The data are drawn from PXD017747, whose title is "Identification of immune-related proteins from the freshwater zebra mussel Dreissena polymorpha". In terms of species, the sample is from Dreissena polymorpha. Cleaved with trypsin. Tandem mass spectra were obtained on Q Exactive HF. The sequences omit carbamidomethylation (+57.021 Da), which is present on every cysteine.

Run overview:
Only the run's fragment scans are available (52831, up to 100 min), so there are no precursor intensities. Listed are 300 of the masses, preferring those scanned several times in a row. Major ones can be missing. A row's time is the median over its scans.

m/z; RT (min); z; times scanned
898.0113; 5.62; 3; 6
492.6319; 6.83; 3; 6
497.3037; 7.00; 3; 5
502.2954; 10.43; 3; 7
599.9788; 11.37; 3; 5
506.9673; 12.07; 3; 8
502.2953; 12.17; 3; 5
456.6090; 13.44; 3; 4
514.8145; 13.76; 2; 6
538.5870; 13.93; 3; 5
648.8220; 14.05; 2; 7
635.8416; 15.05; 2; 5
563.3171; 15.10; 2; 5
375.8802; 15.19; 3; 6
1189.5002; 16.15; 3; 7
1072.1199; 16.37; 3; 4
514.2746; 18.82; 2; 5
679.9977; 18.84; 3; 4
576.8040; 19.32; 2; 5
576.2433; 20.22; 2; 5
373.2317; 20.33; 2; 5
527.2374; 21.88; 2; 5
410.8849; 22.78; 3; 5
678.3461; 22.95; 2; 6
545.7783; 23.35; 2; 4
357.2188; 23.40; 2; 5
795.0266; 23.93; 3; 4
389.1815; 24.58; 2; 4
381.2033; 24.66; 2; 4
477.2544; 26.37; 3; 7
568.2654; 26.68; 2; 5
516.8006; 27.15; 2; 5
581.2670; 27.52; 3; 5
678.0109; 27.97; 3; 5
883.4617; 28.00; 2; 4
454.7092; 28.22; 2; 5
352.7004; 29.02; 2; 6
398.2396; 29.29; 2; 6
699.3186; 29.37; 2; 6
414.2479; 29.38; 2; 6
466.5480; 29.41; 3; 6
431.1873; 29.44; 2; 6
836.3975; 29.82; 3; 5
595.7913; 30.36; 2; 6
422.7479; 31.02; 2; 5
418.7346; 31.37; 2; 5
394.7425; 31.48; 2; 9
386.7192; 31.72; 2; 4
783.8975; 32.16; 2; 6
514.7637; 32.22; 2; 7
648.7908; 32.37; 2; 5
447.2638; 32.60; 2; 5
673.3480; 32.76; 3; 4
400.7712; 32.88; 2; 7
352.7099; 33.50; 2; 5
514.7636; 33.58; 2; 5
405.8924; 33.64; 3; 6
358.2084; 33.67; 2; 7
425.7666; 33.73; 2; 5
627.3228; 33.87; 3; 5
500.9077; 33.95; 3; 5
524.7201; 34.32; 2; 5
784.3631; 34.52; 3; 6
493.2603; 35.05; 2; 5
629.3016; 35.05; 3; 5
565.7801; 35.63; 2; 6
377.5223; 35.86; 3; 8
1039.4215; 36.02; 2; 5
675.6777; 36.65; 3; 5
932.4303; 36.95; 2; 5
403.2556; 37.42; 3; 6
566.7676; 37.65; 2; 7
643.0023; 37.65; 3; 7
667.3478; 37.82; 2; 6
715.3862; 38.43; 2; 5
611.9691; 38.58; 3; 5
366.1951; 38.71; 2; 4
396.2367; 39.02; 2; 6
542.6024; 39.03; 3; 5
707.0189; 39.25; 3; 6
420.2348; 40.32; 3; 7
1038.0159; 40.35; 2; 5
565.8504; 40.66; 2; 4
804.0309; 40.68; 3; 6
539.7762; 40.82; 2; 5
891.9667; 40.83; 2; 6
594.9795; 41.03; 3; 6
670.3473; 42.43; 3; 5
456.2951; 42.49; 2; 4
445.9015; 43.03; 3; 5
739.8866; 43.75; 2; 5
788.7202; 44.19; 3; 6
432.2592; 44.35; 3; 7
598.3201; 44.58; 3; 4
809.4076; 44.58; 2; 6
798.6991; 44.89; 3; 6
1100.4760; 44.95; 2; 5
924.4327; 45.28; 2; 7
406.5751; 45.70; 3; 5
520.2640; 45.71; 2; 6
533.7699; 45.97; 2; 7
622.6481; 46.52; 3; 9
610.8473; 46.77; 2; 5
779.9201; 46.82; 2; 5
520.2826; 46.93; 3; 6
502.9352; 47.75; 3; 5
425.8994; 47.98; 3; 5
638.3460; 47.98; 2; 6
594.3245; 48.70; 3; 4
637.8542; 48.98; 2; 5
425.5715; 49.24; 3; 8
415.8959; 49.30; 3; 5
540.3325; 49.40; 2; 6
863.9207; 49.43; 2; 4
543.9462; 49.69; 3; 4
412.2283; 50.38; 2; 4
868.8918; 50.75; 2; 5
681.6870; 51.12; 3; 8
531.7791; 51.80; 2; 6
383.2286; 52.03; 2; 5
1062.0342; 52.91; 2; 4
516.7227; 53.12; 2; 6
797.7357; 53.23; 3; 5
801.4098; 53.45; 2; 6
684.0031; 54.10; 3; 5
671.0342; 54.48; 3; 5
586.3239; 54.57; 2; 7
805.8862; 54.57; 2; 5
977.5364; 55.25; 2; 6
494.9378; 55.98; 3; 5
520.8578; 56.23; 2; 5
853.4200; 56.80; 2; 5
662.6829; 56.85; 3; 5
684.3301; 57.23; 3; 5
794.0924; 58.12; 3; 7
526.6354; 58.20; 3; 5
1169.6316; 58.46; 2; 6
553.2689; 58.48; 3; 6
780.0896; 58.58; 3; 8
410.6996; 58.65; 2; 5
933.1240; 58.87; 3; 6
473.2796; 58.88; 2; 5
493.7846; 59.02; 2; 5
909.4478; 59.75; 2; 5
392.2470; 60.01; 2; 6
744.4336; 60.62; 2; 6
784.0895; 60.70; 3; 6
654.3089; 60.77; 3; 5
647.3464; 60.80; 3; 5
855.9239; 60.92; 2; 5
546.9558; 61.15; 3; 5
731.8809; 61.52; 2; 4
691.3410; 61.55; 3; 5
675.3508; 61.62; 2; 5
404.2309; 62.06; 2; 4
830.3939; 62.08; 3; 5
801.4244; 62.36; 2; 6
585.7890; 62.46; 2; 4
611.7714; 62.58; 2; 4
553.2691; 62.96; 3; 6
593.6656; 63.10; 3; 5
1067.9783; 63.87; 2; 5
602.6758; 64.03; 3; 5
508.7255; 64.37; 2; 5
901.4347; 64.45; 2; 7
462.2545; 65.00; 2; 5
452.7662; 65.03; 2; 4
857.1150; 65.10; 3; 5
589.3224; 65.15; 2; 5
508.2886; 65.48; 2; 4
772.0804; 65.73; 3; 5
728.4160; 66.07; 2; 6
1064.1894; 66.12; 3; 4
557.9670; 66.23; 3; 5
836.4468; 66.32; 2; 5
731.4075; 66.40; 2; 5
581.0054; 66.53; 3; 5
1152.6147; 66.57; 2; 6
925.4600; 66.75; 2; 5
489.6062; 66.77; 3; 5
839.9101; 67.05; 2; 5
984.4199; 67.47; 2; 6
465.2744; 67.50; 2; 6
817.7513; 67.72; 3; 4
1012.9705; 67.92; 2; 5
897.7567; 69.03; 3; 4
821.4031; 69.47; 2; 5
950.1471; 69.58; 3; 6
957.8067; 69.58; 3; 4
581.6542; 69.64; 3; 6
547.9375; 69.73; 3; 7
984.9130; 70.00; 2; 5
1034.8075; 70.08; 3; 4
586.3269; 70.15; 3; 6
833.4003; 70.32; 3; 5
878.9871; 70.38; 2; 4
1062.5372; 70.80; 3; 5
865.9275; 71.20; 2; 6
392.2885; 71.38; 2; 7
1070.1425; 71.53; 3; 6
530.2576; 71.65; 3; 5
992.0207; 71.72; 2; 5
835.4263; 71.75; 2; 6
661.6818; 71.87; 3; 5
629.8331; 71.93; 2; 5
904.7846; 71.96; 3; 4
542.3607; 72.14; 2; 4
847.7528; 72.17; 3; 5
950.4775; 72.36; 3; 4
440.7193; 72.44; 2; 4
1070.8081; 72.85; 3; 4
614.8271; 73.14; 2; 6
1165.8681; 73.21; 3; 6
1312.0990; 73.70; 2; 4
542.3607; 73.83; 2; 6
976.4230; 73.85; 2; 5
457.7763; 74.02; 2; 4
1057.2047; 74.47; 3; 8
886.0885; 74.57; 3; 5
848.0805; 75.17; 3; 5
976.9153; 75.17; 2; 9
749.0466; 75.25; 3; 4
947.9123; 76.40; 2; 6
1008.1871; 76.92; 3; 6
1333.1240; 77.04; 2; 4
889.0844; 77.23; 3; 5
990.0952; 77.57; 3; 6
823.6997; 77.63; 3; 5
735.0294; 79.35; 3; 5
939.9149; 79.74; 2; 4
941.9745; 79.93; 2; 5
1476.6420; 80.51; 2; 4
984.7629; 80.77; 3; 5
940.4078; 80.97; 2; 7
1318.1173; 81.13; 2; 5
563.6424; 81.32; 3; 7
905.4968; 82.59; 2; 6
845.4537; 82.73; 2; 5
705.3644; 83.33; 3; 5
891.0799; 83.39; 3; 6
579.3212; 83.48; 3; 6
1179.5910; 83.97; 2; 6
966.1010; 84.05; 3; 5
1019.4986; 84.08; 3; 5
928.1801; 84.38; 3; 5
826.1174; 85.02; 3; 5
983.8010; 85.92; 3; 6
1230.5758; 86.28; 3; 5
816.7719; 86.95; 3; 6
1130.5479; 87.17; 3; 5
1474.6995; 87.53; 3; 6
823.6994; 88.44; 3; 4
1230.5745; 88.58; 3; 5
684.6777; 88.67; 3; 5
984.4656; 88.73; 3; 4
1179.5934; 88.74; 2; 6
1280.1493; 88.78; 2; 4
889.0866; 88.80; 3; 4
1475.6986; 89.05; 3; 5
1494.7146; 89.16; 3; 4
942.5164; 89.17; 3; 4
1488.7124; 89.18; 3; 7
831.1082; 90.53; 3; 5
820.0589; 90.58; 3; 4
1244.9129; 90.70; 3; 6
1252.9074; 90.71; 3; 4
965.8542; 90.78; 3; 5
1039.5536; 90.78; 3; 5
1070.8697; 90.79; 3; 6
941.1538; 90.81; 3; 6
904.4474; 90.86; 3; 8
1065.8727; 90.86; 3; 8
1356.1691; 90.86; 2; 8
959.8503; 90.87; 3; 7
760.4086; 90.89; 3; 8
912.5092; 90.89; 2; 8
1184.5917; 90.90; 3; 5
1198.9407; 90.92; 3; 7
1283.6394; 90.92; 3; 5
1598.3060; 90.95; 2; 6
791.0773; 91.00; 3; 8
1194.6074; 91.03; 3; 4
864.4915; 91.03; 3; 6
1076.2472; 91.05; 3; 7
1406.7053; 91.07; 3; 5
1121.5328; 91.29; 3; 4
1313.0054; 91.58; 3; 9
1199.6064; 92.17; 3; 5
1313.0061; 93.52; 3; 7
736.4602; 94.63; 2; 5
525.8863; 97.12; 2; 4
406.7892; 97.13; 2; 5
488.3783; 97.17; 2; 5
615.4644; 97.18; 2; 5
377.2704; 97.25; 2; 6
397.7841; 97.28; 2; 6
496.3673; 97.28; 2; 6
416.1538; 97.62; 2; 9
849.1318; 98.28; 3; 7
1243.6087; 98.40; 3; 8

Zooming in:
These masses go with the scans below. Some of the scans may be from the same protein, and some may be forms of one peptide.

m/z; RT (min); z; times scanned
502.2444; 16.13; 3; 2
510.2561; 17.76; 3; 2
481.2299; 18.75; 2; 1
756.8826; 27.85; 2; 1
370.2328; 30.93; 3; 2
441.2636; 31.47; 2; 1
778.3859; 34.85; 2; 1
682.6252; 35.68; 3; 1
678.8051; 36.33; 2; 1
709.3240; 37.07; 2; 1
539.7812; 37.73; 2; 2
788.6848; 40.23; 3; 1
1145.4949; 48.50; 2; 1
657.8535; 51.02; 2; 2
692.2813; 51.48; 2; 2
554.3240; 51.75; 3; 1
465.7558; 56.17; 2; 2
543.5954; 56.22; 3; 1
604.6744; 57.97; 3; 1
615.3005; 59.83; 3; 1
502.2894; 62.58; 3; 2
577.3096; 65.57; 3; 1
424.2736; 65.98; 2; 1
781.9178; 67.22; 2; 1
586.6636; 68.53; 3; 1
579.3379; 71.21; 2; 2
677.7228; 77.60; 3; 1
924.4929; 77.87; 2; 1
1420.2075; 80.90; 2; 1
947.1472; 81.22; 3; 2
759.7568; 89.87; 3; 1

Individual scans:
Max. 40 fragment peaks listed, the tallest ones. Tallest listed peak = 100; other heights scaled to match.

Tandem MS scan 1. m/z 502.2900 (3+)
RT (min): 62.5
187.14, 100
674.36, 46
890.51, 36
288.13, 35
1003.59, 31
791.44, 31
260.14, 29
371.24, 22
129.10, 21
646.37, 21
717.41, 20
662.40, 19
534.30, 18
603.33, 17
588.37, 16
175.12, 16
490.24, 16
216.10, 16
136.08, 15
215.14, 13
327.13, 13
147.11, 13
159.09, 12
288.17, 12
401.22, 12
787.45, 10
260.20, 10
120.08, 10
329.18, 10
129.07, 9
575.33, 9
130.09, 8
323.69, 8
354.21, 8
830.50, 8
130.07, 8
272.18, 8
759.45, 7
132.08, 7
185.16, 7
Possible identities: {"TLTWLVEKYPVR": "99%"}
Protein: Peptidase metallopeptidase domain-containing protein (DPMN_064345, A0A9D4CDF6)
Peaks accounted for:
175.12	y1
371.24	y3
534.30	y4
662.40	y5
791.44	y6
890.51	y7
1003.59	y8
215.14	b2
354.21	y3-NH3
187.14	a2
260.14	TW-CO internal
288.13	TW internal
401.22	LTW internal
136.08	immonium Y
159.09	immonium W
Likely co-fragmented peptide: AFRDLALESQILK [z=3] - y1 147.11, y2 260.20, b4 490.24, y5 588.37, b5 603.33, b6 674.36, y6 717.41, b7 787.45, y7 830.50

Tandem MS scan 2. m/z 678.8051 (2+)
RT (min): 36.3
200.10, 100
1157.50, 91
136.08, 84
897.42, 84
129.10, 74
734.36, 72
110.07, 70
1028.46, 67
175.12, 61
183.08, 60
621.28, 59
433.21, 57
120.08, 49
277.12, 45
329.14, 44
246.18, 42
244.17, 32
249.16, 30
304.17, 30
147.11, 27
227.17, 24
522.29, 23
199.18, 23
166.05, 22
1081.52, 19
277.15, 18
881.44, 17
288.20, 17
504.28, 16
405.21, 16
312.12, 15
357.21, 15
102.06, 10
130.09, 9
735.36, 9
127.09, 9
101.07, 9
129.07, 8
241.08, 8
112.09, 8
Possible identities: {"AQEMYICNTAR": "99%"}
Protein: TROVE domain-containing protein (DPMN_100593, A0A9D4LG75)
Peaks accounted for:
175.12	y1
621.28	y5
734.36	y6
897.42	y7
1028.46	y8
1157.50	y9
200.10	b2
329.14	b3
183.08	b2-NH3
312.12	b3-NH3
249.16	YI-CO internal
277.15	YI internal
101.07	immonium Q
102.06	immonium E
112.09	immonium R-NH3
136.08	immonium Y

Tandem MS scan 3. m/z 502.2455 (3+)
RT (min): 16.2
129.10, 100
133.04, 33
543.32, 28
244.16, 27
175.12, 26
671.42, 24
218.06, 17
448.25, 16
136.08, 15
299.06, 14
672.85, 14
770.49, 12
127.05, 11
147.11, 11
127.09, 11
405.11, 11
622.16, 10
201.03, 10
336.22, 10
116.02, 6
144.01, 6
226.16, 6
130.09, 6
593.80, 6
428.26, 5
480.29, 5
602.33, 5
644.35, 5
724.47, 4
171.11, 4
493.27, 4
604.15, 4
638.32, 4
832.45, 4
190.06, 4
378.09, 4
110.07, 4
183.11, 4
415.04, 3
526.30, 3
Possible identities: {"CGCEDIVKGNKPK": "99%"}
Protein: Peptidase metallopeptidase domain-containing protein (DPMN_064345, A0A9D4CDF6)
Peaks accounted for:
147.11	y1
244.16	y2
543.32	y5
671.42	y6
336.22	y6²⁺
770.49	y7
644.35	y11²⁺
672.85	y12²⁺
218.06	b2
378.09	b3
622.16	b5
129.10	y1-H2O
130.09	y1-NH3
226.16	y2-H2O
526.30	y5-NH3
604.15	b5-H2O
133.04	a1
190.06	a2
405.11	CED internal
428.26	KGNK internal

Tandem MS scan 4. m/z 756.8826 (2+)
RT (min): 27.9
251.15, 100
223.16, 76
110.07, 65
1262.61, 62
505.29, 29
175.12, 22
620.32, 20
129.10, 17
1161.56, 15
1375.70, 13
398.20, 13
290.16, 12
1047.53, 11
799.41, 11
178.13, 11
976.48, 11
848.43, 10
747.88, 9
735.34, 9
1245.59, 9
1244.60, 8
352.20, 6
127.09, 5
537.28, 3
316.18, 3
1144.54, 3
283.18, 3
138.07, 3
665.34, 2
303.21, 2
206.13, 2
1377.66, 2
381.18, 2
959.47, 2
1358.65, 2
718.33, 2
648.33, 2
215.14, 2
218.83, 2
Possible identities: {"HLTNAQIDDAMKR": "99%"}
Protein: Peptidase metallopeptidase domain-containing protein (DPMN_064345, A0A9D4CDF6)
Peaks accounted for:
175.12	y1
303.21	y2
505.29	y4
620.32	y5
735.34	y6
848.43	y7
976.48	y8
1047.53	y9
1161.56	y10
1262.61	y11
1375.70	y12
251.15	b2
352.20	b3
537.28	b5
665.34	b6
959.47	y8-NH3
1144.54	y10-NH3
1244.60	y11-H2O
1245.59	y11-NH3
223.16	a2
747.88	precursor-H2O²⁺
215.14	LT internal
110.07	immonium H

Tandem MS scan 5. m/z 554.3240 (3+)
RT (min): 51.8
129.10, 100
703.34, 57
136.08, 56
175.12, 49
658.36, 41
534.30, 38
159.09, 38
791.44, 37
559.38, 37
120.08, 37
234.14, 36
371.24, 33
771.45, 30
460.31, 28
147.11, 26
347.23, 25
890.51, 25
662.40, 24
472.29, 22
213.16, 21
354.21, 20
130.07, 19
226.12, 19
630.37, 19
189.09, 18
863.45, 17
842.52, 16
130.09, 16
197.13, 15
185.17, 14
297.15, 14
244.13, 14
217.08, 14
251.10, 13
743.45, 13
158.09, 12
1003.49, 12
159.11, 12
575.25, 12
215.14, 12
Against scan 1, this peptide measures about 156.10 Da heavier. The peaks in common include that scan's y1, y4, y5, y6 and y7. Moved by the same mass: scan 1's b2 to 371.24 (b3 here).
Possible identities: {"RTLTWLVEKYPVR": "99%"}
Protein: Peptidase metallopeptidase domain-containing protein (DPMN_064345, A0A9D4CDF6)
Peaks accounted for:
175.12	y1
534.30	y4
662.40	y5
791.44	y6
890.51	y7
371.24	b3
472.29	b4
658.36	b5
771.45	b6
158.09	y1-NH3
354.21	b3-NH3
630.37	a5
743.45	a6
185.17	LV-CO internal
197.13	PV internal
213.16	LV internal
215.14	TL internal
136.08	immonium Y
159.09	immonium W

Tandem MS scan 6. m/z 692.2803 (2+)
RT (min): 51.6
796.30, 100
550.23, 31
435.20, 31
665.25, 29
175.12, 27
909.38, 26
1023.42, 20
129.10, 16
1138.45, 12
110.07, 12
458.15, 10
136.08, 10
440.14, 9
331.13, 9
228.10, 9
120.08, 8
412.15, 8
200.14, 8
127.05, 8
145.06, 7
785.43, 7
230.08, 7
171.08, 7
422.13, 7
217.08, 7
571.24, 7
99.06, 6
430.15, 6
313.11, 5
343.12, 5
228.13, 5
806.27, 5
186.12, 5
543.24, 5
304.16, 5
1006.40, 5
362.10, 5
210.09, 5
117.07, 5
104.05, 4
Possible identities: {"GSTDNIMDDMER": "99%"}
Protein: T-complex protein 1 subunit theta (DPMN_046421, A0A9D4I0I3)
Peaks accounted for:
175.12	y1
304.16	y2
435.20	y3
550.23	y4
665.25	y5
796.30	y6
909.38	y7
1023.42	y8
1138.45	y9
145.06	b2
1006.40	y8-NH3
127.05	b2-H2O
228.10	b3-H2O
343.12	b4-H2O
458.15	b5-NH3
571.24	b6-NH3
117.07	a2
200.14	NI-CO internal
217.08	TD internal
228.13	NI internal
230.08	DN internal
313.11	TDN-H2O internal
331.13	TDN internal
362.10	MDD internal
104.05	immonium M

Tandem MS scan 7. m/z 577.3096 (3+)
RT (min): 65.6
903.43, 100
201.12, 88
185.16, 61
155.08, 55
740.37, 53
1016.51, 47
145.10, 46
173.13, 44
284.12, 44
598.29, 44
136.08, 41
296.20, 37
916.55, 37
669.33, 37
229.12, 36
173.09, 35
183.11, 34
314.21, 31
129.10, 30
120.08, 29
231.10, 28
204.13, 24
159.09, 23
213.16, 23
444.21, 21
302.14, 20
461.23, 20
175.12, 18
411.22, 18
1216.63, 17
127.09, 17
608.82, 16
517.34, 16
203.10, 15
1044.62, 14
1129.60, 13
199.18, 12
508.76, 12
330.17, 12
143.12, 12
Possible identities: {"ATEVLSLLYAAHQEGK": "99%"}
Protein: T-complex protein 1 subunit theta (DPMN_046421, A0A9D4I0I3)
Peaks accounted for:
204.13	y2
461.23	y4
598.29	y5
669.33	y6
740.37	y7
903.43	y8
1016.51	y9
508.76	y9²⁺
1129.60	y10
1216.63	y11
608.82	y11²⁺
173.09	b2
302.14	b3
129.10	y1-H2O
444.21	y4-NH3
155.08	b2-H2O
284.12	b3-H2O
145.10	a2
173.13	LS-CO internal
183.11	LS-H2O internal
185.16	VL-CO internal
201.12	LS internal
203.10	TE-CO internal
213.16	VL internal
229.12	EV internal
231.10	TE internal
296.20	LSL-H2O internal
314.21	LSL internal
330.17	TEV internal
136.08	immonium Y

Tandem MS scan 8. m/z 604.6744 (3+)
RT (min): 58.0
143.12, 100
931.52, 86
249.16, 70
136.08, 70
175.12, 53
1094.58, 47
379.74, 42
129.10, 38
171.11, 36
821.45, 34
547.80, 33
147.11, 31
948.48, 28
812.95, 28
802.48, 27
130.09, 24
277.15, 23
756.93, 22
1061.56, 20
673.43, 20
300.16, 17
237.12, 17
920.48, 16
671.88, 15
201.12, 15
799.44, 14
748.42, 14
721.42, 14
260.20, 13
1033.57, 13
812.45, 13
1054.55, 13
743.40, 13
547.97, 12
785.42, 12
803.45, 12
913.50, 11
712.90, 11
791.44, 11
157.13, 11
Possible identities: {"GIEAVEAIRDISINRR": "90%"}
Protein: TROVE domain-containing protein (DPMN_100593, A0A9D4LG75)
Peaks accounted for:
175.12	y1
379.74	y6²⁺
671.88	y11²⁺
721.42	y12²⁺
756.93	y13²⁺
821.45	y14²⁺
547.97	y14³⁺
171.11	b2
300.16	b3
1054.55	b10
712.90	y12-NH3²⁺
748.42	y13-NH3²⁺
812.45	y14-H2O²⁺
812.95	y14-NH3²⁺
143.12	a2

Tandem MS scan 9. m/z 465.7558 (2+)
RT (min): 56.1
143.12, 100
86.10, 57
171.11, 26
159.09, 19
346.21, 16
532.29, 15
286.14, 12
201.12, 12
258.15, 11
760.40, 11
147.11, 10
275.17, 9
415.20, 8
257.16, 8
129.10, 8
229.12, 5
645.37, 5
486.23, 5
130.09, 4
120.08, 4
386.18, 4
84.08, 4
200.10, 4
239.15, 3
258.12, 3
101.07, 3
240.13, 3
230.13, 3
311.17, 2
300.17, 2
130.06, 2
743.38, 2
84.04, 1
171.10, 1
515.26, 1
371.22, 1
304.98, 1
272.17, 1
Possible identities: {"GLDIWAQK": "99%"}
Protein: Peptidase metallopeptidase domain-containing protein (DPMN_064345, A0A9D4CDF6)
Peaks accounted for:
147.11	y1
275.17	y2
346.21	y3
532.29	y4
645.37	y5
760.40	y6
171.11	b2
286.14	b3
129.10	y1-H2O
130.09	y1-NH3
257.16	y2-H2O
515.26	y4-NH3
743.38	y6-NH3
143.12	a2
258.15	a3
200.10	AQ internal
201.12	LD-CO internal
229.12	LD internal
230.13	WA-CO internal
258.12	WA internal
300.17	IW internal
386.18	WAQ internal
415.20	DIW internal
486.23	DIWA internal
84.04	immonium Q-NH3
84.08	immonium K-NH3
86.10	immonium L/I
101.07	immonium Q
159.09	immonium W

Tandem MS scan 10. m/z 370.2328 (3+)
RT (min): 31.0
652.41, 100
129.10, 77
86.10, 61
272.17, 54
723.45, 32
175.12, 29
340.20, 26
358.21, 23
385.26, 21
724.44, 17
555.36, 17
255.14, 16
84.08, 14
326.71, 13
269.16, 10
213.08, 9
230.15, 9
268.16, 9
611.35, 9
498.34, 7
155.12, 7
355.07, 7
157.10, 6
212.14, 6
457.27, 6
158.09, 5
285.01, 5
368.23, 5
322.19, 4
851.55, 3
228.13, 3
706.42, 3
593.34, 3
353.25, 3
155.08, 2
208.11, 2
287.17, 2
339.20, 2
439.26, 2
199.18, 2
Possible identities: {"GSLPKQLLPR": "95%"}
Protein: DNA helicase (DPMN_170239, A0A9D4ID01)
Peaks accounted for:
175.12	y1
272.17	y2
385.26	y3
498.34	y4
851.55	y7
611.35	b6
158.09	y1-NH3
255.14	y2-NH3
368.23	y3-NH3
593.34	b6-H2O
706.42	b7-H2O
230.15	a3
84.08	immonium K-NH3
86.10	immonium L/I

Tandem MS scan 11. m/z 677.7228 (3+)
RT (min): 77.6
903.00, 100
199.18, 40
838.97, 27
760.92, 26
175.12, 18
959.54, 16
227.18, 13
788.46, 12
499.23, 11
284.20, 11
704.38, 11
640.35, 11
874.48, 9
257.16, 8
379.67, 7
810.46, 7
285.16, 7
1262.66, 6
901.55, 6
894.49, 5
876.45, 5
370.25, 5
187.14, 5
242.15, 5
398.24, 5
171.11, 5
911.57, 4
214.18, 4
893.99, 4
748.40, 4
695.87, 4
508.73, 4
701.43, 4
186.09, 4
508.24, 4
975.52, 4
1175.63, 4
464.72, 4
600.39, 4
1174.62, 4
Possible identities: {"ILGAGVLQSSLVQGMVFRR": "99%"}
Protein: T-complex protein 1 subunit theta (DPMN_046421, A0A9D4I0I3)
Peaks accounted for:
175.12	y1
640.35	y11²⁺
704.38	y12²⁺
760.92	y13²⁺
810.46	y14²⁺
838.97	y15²⁺
874.48	y16²⁺
903.00	y17²⁺
959.54	y18²⁺
227.18	b2
284.20	b3
748.40	y6-NH3
876.45	y7-NH3
975.52	y8-NH3
1175.63	y10-NH3
1262.66	y11-NH3
695.87	y12-NH3²⁺
893.99	y17-H2O²⁺
894.49	y17-NH3²⁺
199.18	a2
171.11	LG internal
186.09	QG internal
242.15	LQ internal
285.16	VQG internal
398.24	GVLQ internal

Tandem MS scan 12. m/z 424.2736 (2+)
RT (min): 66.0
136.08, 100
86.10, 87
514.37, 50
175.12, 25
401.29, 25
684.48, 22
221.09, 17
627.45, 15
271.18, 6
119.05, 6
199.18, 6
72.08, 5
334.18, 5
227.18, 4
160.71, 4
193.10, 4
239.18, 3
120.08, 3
Possible identities: {"YGILILR": "99%"}
Protein: T-complex protein 1 subunit theta (DPMN_046421, A0A9D4I0I3)
Peaks accounted for:
175.12	y1
401.29	y3
514.37	y4
627.45	y5
684.48	y6
221.09	b2
334.18	b3
271.18	y2-NH3
193.10	a2
199.18	IL-CO internal
227.18	IL internal
86.10	immonium L/I
136.08	immonium Y

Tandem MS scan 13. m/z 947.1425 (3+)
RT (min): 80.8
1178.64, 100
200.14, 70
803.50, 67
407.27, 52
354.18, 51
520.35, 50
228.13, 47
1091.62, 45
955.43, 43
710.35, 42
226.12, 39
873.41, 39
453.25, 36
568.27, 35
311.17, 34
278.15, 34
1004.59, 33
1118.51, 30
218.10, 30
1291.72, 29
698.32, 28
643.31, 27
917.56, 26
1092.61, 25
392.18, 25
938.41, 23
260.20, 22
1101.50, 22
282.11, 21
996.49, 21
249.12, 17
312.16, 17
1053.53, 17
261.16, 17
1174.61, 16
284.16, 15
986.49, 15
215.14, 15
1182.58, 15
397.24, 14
Possible identities: {"NMPQQVDAAYLDTTISSSNPSVIFIK": "90%"}
Protein: Peptidase metallopeptidase domain-containing protein (DPMN_064345, A0A9D4CDF6)
Peaks accounted for:
260.20	y2
407.27	y3
520.35	y4
803.50	y7
917.56	y8
1004.59	y9
1091.62	y10
1178.64	y11
1291.72	y12
698.32	b6
955.43	b9
1118.51	b10
938.41	b9-NH3
218.10	a2
200.14	QV-CO internal
215.14	TI internal
226.12	PQ internal
228.13	QV internal
261.16	IF internal
284.16	PSV internal
354.18	PQQ internal
392.18	YLD internal
397.24	PSVI internal
453.25	PQQV internal
568.27	PQQVD internal

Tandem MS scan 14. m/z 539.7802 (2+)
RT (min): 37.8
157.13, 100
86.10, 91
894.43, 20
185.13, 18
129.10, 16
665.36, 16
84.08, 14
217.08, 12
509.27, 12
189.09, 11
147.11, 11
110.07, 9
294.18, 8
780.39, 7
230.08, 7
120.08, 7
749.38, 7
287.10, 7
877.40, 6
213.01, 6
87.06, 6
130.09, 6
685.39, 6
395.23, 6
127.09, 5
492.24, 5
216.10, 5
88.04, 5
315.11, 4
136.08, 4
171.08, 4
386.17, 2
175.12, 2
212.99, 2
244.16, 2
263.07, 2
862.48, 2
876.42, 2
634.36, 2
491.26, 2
Possible identities: {"AINDGVNTFK": "99%"}
Protein: T-complex protein 1 subunit theta (DPMN_046421, A0A9D4I0I3)
Peaks accounted for:
147.11	y1
294.18	y2
395.23	y3
509.27	y4
665.36	y6
780.39	y7
894.43	y8
185.13	b2
129.10	y1-H2O
130.09	y1-NH3
491.26	y4-H2O
492.24	y4-NH3
876.42	y8-H2O
877.40	y8-NH3
157.13	a2
216.10	NT internal
230.08	ND internal
287.10	NDG internal
386.17	NDGV internal
84.08	immonium K-NH3
86.10	immonium L/I
87.06	immonium N
88.04	immonium D
120.08	immonium F

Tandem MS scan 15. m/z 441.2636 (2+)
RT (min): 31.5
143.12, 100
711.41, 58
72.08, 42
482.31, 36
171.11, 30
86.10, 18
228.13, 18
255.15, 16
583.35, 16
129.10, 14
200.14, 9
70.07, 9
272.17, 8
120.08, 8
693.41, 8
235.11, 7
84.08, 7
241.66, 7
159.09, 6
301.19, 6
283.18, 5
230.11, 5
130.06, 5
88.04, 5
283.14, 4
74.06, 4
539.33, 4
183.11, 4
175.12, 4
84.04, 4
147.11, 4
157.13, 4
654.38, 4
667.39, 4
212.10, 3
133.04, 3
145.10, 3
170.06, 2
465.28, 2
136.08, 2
Possible identities: {"AVGATPLPR": "99%"}
Protein: T-complex protein 1 subunit theta (DPMN_046421, A0A9D4I0I3)
Peaks accounted for:
175.12	y1
272.17	y2
482.31	y4
241.66	y4²⁺
583.35	y5
711.41	y7
171.11	b2
228.13	b3
255.15	y2-NH3
465.28	y4-NH3
283.18	y5-H2O²⁺
693.41	y7-H2O
143.12	a2
200.14	a3
212.10	GAT-H2O internal
230.11	GAT internal
70.07	immonium P
72.08	immonium V
74.06	immonium T
86.10	immonium L/I

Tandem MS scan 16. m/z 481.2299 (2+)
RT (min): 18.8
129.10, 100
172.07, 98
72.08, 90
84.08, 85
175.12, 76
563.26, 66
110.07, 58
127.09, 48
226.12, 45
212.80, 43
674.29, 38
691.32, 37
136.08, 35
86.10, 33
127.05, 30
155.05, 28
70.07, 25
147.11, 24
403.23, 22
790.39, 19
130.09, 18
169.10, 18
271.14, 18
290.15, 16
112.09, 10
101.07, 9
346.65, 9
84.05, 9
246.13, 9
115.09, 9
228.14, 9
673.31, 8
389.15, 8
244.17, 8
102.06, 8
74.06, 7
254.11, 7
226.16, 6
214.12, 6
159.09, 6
Possible identities: {"GNVQCIDR": "99%"}
Protein: TROVE domain-containing protein (DPMN_100593, A0A9D4LG75)
Peaks accounted for:
175.12	y1
290.15	y2
403.23	y3
563.26	y4
691.32	y5
790.39	y6
172.07	b2
271.14	b3
673.31	y5-H2O
674.29	y5-NH3
155.05	b2-NH3
254.11	b3-NH3
214.12	NV internal
228.14	VQ internal
72.08	immonium V
84.05	immonium Q-NH3
86.10	immonium L/I
101.07	immonium Q
112.09	immonium R-NH3

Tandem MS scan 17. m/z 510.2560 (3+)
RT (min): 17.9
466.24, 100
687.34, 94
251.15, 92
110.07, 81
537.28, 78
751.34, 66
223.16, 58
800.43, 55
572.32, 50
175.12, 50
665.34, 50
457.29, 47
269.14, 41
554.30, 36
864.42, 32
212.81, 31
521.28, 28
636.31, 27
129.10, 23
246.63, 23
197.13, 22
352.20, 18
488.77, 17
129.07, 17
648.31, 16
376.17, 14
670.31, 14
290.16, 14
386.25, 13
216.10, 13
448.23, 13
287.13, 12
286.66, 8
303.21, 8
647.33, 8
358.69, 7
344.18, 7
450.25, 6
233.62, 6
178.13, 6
Against scan 4, this peptide measures about 16.00 Da heavier. Shared peaks include that scan's b2, b3, b5, b6, y1 and y2. Moved by the same mass: scan 4's y4 to 521.28, y5 to 636.31, y6 to 751.34, y7 to 864.42.
Possible identities: {"HLTNAQIDDAM(ox)KR": "99%"}
Protein: Peptidase metallopeptidase domain-containing protein (DPMN_064345, A0A9D4CDF6)
Peaks accounted for:
175.12	y1
303.21	y2
450.25	y3
521.28	y4
636.31	y5
751.34	y6
376.17	y6²⁺
864.42	y7
251.15	b2
352.20	b3
466.24	b4
233.62	b4²⁺
537.28	b5
269.14	b5²⁺
665.34	b6
386.25	y3-CH4SO
457.29	y4-CH4SO
572.32	y5-CH4SO
344.18	y6-CH4SO²⁺
800.43	y7-CH4SO
687.34	y12-H2O²⁺
448.23	b4-H2O
647.33	b6-H2O
648.31	b6-NH3
223.16	a2
216.10	TN internal
287.13	TNA internal
110.07	immonium H

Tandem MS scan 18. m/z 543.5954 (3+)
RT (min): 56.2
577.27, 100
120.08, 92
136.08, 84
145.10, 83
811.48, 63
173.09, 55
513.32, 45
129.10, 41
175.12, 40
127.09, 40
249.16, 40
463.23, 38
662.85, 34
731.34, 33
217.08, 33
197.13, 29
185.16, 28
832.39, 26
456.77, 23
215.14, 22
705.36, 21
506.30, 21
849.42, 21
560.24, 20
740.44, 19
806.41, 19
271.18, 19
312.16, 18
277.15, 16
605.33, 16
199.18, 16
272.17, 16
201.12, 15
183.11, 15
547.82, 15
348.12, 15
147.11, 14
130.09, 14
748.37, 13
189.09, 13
Possible identities: {"TAISEMFTK(carb)NSNSR": "40%"}
Protein: Peptidase metallopeptidase domain-containing protein (DPMN_064345, A0A9D4CDF6), if the peptide is right
Peaks accounted for:
175.12	y1
463.23	y4
577.27	y5
748.37	y6
849.42	y7
173.09	b2
731.34	y6-NH3
832.39	y7-NH3
145.10	a2
183.11	IS-H2O internal
189.09	SE-CO internal
201.12	IS internal
217.08	SE internal
348.12	SEM internal
120.08	immonium F

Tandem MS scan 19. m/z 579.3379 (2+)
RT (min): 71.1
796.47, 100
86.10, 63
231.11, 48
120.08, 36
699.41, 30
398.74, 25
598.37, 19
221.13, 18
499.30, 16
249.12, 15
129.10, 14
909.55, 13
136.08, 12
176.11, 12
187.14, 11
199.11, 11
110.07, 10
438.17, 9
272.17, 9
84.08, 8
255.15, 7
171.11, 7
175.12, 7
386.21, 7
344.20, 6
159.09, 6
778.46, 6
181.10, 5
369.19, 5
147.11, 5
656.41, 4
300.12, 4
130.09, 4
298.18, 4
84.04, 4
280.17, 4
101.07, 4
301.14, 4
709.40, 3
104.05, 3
Possible identities: {"FTLPTVLNPR": "99%"}
Protein: von Willebrand factor A domain-containing protein 5A-like (DPMN_108447, A0A9D4K8V2)
Peaks accounted for:
175.12	y1
272.17	y2
386.21	y3
499.30	y4
598.37	y5
699.41	y6
796.47	y7
398.74	y7²⁺
909.55	y8
249.12	b2
255.15	y2-NH3
369.19	y3-NH3
778.46	y7-H2O
231.11	b2-H2O
344.20	b3-H2O
221.13	a2
171.11	PT-CO internal
181.10	PT-H2O internal
199.11	PT internal
280.17	PTV-H2O internal
298.18	PTV internal
86.10	immonium L/I
120.08	immonium F

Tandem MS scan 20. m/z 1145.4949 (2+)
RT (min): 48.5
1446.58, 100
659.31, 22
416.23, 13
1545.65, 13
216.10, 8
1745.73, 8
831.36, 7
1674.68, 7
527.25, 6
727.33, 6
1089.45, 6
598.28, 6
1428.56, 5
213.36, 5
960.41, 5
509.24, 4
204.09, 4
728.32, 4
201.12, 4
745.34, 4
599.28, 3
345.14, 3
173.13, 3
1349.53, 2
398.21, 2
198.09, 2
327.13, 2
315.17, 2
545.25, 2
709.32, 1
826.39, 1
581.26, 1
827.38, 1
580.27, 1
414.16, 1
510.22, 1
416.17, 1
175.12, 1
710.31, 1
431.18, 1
Possible identities: {"SINTEAEVPMEEEGDGGEGPSR": "99%"}
Protein: TROVE domain-containing protein (DPMN_100593, A0A9D4LG75)
Peaks accounted for:
175.12	y1
416.23	y4
659.31	y7
831.36	y9
960.41	y10
1089.45	y11
1349.53	y13
1446.58	y14
1545.65	y15
1674.68	y16
201.12	b2
315.17	b3
545.25	b5
745.34	b7
1745.73	b17
398.21	y4-H2O
1428.56	y14-H2O
527.25	b5-H2O
598.28	b6-H2O
599.28	b6-NH3
727.33	b7-H2O
728.32	b7-NH3
826.39	b8-H2O
827.38	b8-NH3
173.13	a2
198.09	NT-H2O internal
216.10	NT internal
327.13	NTE-H2O internal
345.14	NTE internal
431.18	TEAE internal

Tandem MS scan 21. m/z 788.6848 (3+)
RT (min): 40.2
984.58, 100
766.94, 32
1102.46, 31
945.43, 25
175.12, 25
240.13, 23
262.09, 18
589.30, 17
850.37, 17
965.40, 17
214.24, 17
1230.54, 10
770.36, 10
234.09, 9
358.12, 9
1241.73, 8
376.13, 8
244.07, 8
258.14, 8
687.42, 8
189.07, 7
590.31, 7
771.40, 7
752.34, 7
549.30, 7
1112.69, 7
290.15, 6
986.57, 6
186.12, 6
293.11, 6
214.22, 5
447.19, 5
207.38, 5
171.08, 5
Possible identities: {"CTNVDSLACLKHDECSEAVR": "90%"}
Protein: F-BAR domain-containing protein (DPMN_011878, A0A9D4N4H7)
Peaks accounted for:
175.12	y1
850.37	y7
965.40	y8
1102.46	y9
1230.54	y10
752.34	y12²⁺
945.43	y16²⁺
262.09	b2
376.13	b3
244.07	b2-H2O
358.12	b3-H2O
234.09	a2

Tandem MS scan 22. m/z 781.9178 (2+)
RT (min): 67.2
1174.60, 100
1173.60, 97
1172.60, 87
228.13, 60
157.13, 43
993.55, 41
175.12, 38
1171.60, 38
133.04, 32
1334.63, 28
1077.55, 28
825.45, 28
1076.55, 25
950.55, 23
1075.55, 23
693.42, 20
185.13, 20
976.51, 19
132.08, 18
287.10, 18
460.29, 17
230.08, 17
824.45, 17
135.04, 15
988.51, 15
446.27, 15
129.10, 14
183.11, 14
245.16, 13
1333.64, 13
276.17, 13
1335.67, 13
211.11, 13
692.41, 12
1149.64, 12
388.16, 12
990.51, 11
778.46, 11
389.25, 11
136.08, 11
Compared with scan 14, the neutral mass is about 484.28 Da heavier. Shared peaks include that scan's b2. Moved by the same mass: that scan's y2 to 778.46 (y6 here), y4 to 993.55 (y8 here), y6 to 1149.64 (y10 here).
Possible identities: {"AINDGVNTFK(carb)ALTR": "90%"}
Protein: T-complex protein 1 subunit theta (DPMN_046421, A0A9D4I0I3)
Peaks accounted for:
175.12	y1
276.17	y2
389.25	y3
460.29	y4
778.46	y6
993.55	y8
1149.64	y10
185.13	b2
1174.60	b11
976.51	y8-NH3
157.13	a2
287.10	NDG internal

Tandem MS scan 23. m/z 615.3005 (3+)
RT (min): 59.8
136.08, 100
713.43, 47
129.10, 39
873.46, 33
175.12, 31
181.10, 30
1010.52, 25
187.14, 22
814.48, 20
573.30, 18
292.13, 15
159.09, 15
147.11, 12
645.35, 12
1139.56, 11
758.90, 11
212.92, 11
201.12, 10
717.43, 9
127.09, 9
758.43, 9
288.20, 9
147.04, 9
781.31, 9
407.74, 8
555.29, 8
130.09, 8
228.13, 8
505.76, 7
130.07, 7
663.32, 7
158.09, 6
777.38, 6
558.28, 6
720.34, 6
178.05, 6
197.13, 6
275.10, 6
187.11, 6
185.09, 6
Possible identities: {"YQLNWEHCPSQLLR": "99%"}
Protein: TROVE domain-containing protein (DPMN_100593, A0A9D4LG75)
Peaks accounted for:
175.12	y1
288.20	y2
713.43	y6
873.46	y7
1010.52	y8
505.76	y8²⁺
1139.56	y9
663.32	y10²⁺
720.34	y11²⁺
292.13	b2
158.09	y1-NH3
275.10	b2-NH3
185.09	PS internal
228.13	LN internal
136.08	immonium Y
159.09	immonium W

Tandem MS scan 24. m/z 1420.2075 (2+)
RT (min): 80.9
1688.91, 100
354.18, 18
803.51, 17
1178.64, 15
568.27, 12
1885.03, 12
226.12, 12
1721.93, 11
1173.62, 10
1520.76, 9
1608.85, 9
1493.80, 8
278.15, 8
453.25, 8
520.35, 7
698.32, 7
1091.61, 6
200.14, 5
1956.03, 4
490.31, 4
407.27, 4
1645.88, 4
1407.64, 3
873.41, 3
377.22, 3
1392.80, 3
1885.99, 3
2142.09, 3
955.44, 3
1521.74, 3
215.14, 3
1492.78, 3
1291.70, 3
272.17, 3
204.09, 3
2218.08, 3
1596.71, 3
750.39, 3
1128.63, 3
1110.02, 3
The same neutral mass as scan 13, in a different charge state and at about the same time. The peaks in common include that scan's b6, b9, y3, y4, y7, y10, y11 and y12.
Possible identities: {"NMPQQVDAAYLDTTISSSNPSVIFIK": "99%"}
Protein: Peptidase metallopeptidase domain-containing protein (DPMN_064345, A0A9D4CDF6)
Peaks accounted for:
407.27	y3
520.35	y4
803.51	y7
1091.61	y10
1178.64	y11
1291.70	y12
1392.80	y13
1493.80	y14
1608.85	y15
1721.93	y16
1956.03	y18
2142.09	y20
698.32	b6
955.44	b9
354.18	PQQ internal
453.25	PQQV internal
568.27	PQQVD internal

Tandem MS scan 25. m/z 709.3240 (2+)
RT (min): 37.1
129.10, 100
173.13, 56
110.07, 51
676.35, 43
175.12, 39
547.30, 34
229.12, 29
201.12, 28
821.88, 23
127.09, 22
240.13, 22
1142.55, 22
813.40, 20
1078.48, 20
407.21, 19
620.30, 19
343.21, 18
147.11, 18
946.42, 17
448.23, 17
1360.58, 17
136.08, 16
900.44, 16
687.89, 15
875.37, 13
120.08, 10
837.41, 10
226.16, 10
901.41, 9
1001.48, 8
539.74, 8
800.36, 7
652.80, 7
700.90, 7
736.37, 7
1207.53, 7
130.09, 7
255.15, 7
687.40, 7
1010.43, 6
Possible identities: {"GGPPVAM(ox)AMCSAPR": "40%", "GGPPVAMAM(ox)CSAPR": "15%"}
The site of the modification is ambiguous.
Protein: von Willebrand factor A domain-containing protein 5A-like (DPMN_108447, A0A9D4K8V2), if the peptide is right
Fragments explained for the first candidate:
175.12	y1
343.21	y3
1010.43	y9
255.15	y2-NH3
946.42	y9-CH4SO

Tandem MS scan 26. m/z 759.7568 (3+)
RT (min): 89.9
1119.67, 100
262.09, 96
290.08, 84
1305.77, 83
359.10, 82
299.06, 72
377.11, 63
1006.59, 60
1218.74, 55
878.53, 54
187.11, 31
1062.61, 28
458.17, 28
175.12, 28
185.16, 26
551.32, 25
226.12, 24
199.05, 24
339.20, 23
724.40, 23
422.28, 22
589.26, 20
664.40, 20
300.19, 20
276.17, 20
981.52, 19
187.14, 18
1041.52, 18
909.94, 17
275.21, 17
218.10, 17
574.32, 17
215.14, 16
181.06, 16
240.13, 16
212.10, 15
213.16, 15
Possible identities: {"CESVIVNGLSVIQTLLEFKK": "99%"}
Protein: Uncharacterized protein (DPMN_013025, A0A9D4N4K7)
Peaks accounted for:
275.21	y2
422.28	y3
551.32	y4
276.17	y4²⁺
664.40	y5
878.53	y7
1006.59	y8
1119.67	y9
1218.74	y10
1305.77	y11
290.08	b2
377.11	b3
589.26	b5
359.10	b3-H2O
458.17	b4-H2O
262.09	a2
185.16	VI-CO internal
187.11	SV internal
187.14	TL-CO internal
213.16	VI internal
215.14	TL internal
300.19	SVI internal

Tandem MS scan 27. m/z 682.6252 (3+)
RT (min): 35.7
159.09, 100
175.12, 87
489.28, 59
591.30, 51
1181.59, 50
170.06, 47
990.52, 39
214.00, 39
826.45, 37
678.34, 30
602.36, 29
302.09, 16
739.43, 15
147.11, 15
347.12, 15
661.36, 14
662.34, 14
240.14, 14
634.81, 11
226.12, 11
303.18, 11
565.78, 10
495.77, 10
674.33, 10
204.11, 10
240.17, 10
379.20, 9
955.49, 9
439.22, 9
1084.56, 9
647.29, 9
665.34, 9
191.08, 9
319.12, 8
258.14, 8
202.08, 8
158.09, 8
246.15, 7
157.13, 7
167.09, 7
Possible identities: {"WCNSDDSPEESHISVQR": "99%"}
Protein: THO complex subunit 7 homolog (DPMN_017187, A0A9D4NEE2)
Peaks accounted for:
175.12	y1
303.18	y2
489.28	y4
602.36	y5
739.43	y6
826.45	y7
955.49	y8
1181.59	y10
591.30	y10²⁺
634.81	y11²⁺
347.12	b2
158.09	y1-NH3
319.12	a2
202.08	NS internal
159.09	immonium W

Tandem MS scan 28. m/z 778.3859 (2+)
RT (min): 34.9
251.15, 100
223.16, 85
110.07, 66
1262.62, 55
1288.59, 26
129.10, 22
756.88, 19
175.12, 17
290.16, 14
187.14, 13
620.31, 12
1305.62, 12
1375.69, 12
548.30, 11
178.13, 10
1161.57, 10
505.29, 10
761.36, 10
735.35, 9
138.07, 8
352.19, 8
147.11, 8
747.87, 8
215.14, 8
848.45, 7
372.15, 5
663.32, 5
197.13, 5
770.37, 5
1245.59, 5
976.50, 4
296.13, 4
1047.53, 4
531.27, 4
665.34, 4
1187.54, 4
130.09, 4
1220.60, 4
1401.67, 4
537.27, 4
Possible identities: {"HLTNAQIDDAMK(carb)R": "35%"}
Protein: Peptidase metallopeptidase domain-containing protein (DPMN_064345, A0A9D4CDF6), if the peptide is right
Peaks accounted for:
175.12	y1
548.30	y4
663.32	y5
1305.62	y11
251.15	b2
352.19	b3
537.27	b5
665.34	b6
531.27	y4-NH3
1187.54	y10-NH3
1288.59	y11-NH3
1401.67	y12-NH3
223.16	a2
187.14	LT-CO internal
197.13	LT-H2O internal
215.14	LT internal
110.07	immonium H

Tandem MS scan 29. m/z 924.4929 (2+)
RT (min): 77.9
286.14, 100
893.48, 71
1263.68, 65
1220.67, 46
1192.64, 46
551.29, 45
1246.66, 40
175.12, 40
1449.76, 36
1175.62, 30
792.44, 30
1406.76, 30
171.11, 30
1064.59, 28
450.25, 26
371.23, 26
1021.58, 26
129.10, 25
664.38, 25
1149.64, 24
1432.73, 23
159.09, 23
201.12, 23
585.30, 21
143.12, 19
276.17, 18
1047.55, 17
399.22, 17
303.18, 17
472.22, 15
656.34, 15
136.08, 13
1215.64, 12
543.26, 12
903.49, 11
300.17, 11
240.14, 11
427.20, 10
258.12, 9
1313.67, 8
Compared with scan 9, the neutral mass is about 917.47 Da heavier. Shared peaks include that scan's b2 and b3. Moved by the same mass: that scan's y1 to 1064.59 (y8 here), y2 to 1192.64 (y9 here), y3 to 1263.68 (y10 here), y4 to 1449.76 (y11 here).
Possible identities: {"GLDIWAQK(carb)TQLTFQR": "90%"}
Protein: Peptidase metallopeptidase domain-containing protein (DPMN_064345, A0A9D4CDF6)
Peaks accounted for:
175.12	y1
303.18	y2
450.25	y3
551.29	y4
664.38	y5
792.44	y6
893.48	y7
1064.59	y8
1192.64	y9
1263.68	y10
1449.76	y11
171.11	b2
286.14	b3
399.22	b4
585.30	b5
656.34	b6
1047.55	y8-NH3
1175.62	y9-NH3
1246.66	y10-NH3
1432.73	y11-NH3
143.12	a2
371.23	a4
258.12	WA internal
300.17	IW internal
159.09	immonium W

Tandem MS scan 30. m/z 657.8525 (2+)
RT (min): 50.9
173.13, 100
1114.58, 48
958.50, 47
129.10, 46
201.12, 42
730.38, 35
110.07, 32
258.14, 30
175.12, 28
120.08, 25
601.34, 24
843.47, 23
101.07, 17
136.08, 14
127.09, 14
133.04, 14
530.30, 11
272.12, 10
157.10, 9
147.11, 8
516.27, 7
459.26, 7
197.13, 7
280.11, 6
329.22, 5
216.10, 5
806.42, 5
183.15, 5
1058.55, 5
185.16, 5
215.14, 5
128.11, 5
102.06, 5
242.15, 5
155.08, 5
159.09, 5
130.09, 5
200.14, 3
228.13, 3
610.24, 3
Possible identities: {"TVGVDIEAAGAGVR": "99%"}
Protein: T-complex protein 1 subunit theta (DPMN_046421, A0A9D4I0I3)
Peaks accounted for:
175.12	y1
459.26	y5
530.30	y6
601.34	y7
730.38	y8
843.47	y9
958.50	y10
1114.58	y12
201.12	b2
258.14	b3
173.13	a2
129.10	VG-CO internal
157.10	VG internal
228.13	AGV internal
272.12	GVD internal
102.06	immonium E

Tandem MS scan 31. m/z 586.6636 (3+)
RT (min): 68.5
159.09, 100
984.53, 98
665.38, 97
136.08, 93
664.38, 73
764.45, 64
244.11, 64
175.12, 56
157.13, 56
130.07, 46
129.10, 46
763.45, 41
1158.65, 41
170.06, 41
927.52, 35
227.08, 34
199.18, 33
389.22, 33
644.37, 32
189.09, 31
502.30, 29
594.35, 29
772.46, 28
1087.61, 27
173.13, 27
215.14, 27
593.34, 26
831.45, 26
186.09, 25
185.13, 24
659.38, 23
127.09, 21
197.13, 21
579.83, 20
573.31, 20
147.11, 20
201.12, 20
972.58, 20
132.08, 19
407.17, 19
Possible identities: {"STGQIIADSILNLKER": "90%"}
Protein: Histone deacetylase 11 (DPMN_118166, A0A9D4GFY1)
Peaks accounted for:
175.12	y1
659.38	y5
772.46	y6
972.58	y8
1087.61	y9
1158.65	y10
579.83	y10²⁺
189.09	b2
Likely co-fragmented peptide: WGYVAFTAVR [z=2] - b2 244.11, b3 407.17, y5 593.34, y6 664.38, y7 763.45

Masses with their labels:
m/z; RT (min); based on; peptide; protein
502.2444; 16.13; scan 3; CGCEDIVKGNKPK; Peptidase metallopeptidase domain-containing protein (A0A9D4CDF6)
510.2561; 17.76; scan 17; HLTNAQIDDAM(ox)KR; Peptidase metallopeptidase domain-containing protein (A0A9D4CDF6)
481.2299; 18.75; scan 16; GNVQCIDR; TROVE domain-containing protein (A0A9D4LG75)
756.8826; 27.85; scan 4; HLTNAQIDDAMKR; Peptidase metallopeptidase domain-containing protein (A0A9D4CDF6)
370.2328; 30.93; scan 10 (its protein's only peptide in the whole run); GSLPKQLLPR; DNA helicase (A0A9D4ID01) (rests on one peptide)
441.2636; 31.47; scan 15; AVGATPLPR; T-complex protein 1 subunit theta (A0A9D4I0I3)
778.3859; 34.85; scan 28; HLTNAQIDDAMK(carb)R (only a guess); Peptidase metallopeptidase domain-containing protein (A0A9D4CDF6), if the peptide is right
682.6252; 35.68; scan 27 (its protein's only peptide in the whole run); WCNSDDSPEESHISVQR; THO complex subunit 7 homolog (A0A9D4NEE2) (rests on one peptide)
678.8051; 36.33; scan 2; AQEMYICNTAR; TROVE domain-containing protein (A0A9D4LG75)
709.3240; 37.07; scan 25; GGPPVAM(ox)AMCSAPR (only a guess); von Willebrand factor A domain-containing protein 5A-like (A0A9D4K8V2), if the peptide is right
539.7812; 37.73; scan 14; AINDGVNTFK; T-complex protein 1 subunit theta (A0A9D4I0I3)
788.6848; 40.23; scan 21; CTNVDSLACLKHDECSEAVR; F-BAR domain-containing protein (A0A9D4N4H7)
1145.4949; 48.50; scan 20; SINTEAEVPMEEEGDGGEGPSR; TROVE domain-containing protein (A0A9D4LG75)
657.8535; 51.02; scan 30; TVGVDIEAAGAGVR; T-complex protein 1 subunit theta (A0A9D4I0I3)
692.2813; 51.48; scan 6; GSTDNIMDDMER; T-complex protein 1 subunit theta (A0A9D4I0I3)
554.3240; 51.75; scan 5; RTLTWLVEKYPVR; Peptidase metallopeptidase domain-containing protein (A0A9D4CDF6)
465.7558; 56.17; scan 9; GLDIWAQK; Peptidase metallopeptidase domain-containing protein (A0A9D4CDF6)
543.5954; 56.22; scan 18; TAISEMFTK(carb)NSNSR (only a guess); Peptidase metallopeptidase domain-containing protein (A0A9D4CDF6), if the peptide is right
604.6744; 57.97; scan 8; GIEAVEAIRDISINRR; TROVE domain-containing protein (A0A9D4LG75)
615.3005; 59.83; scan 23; YQLNWEHCPSQLLR; TROVE domain-containing protein (A0A9D4LG75)
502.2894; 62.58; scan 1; TLTWLVEKYPVR; Peptidase metallopeptidase domain-containing protein (A0A9D4CDF6)
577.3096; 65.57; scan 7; ATEVLSLLYAAHQEGK; T-complex protein 1 subunit theta (A0A9D4I0I3)
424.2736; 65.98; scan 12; YGILILR; T-complex protein 1 subunit theta (A0A9D4I0I3)
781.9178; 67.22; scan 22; AINDGVNTFK(carb)ALTR; T-complex protein 1 subunit theta (A0A9D4I0I3)
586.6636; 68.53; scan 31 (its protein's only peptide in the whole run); STGQIIADSILNLKER; Histone deacetylase 11 (A0A9D4GFY1) (rests on one peptide)
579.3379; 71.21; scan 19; FTLPTVLNPR; von Willebrand factor A domain-containing protein 5A-like (A0A9D4K8V2)
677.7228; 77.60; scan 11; ILGAGVLQSSLVQGMVFRR; T-complex protein 1 subunit theta (A0A9D4I0I3)
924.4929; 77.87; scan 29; GLDIWAQK(carb)TQLTFQR; Peptidase metallopeptidase domain-containing protein (A0A9D4CDF6)
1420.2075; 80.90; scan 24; NMPQQVDAAYLDTTISSSNPSVIFIK; Peptidase metallopeptidase domain-containing protein (A0A9D4CDF6)
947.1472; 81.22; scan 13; NMPQQVDAAYLDTTISSSNPSVIFIK; Peptidase metallopeptidase domain-containing protein (A0A9D4CDF6)
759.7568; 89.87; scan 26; CESVIVNGLSVIQTLLEFKK; Uncharacterized protein (A0A9D4N4K7)

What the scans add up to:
- Scans 1, 3, 4, 5, 9, 13, 17, 24 and 29: 7 peptides of Peptidase metallopeptidase domain-containing protein (DPMN_064345, A0A9D4CDF6). These scans cover residues 94-106, 130-142, 145-172 and 475-500 of its 533 residues. Scans 18 and 28 may belong here too.
- Scans 2, 8, 16, 20 and 23: 5 peptides of TROVE domain-containing protein (DPMN_100593, A0A9D4LG75). These scans cover residues 64-71, 78-93, 223-233, 273-286 and 334-355 of its 586 residues.
- Scans 6, 7, 11, 12, 14, 15, 22 and 30: 8 peptides of T-complex protein 1 subunit theta (DPMN_046421, A0A9D4I0I3). These scans cover residues 153-171, 254-260, 273-281, 325-350, 406-421 and 423-436 of its 492 residues.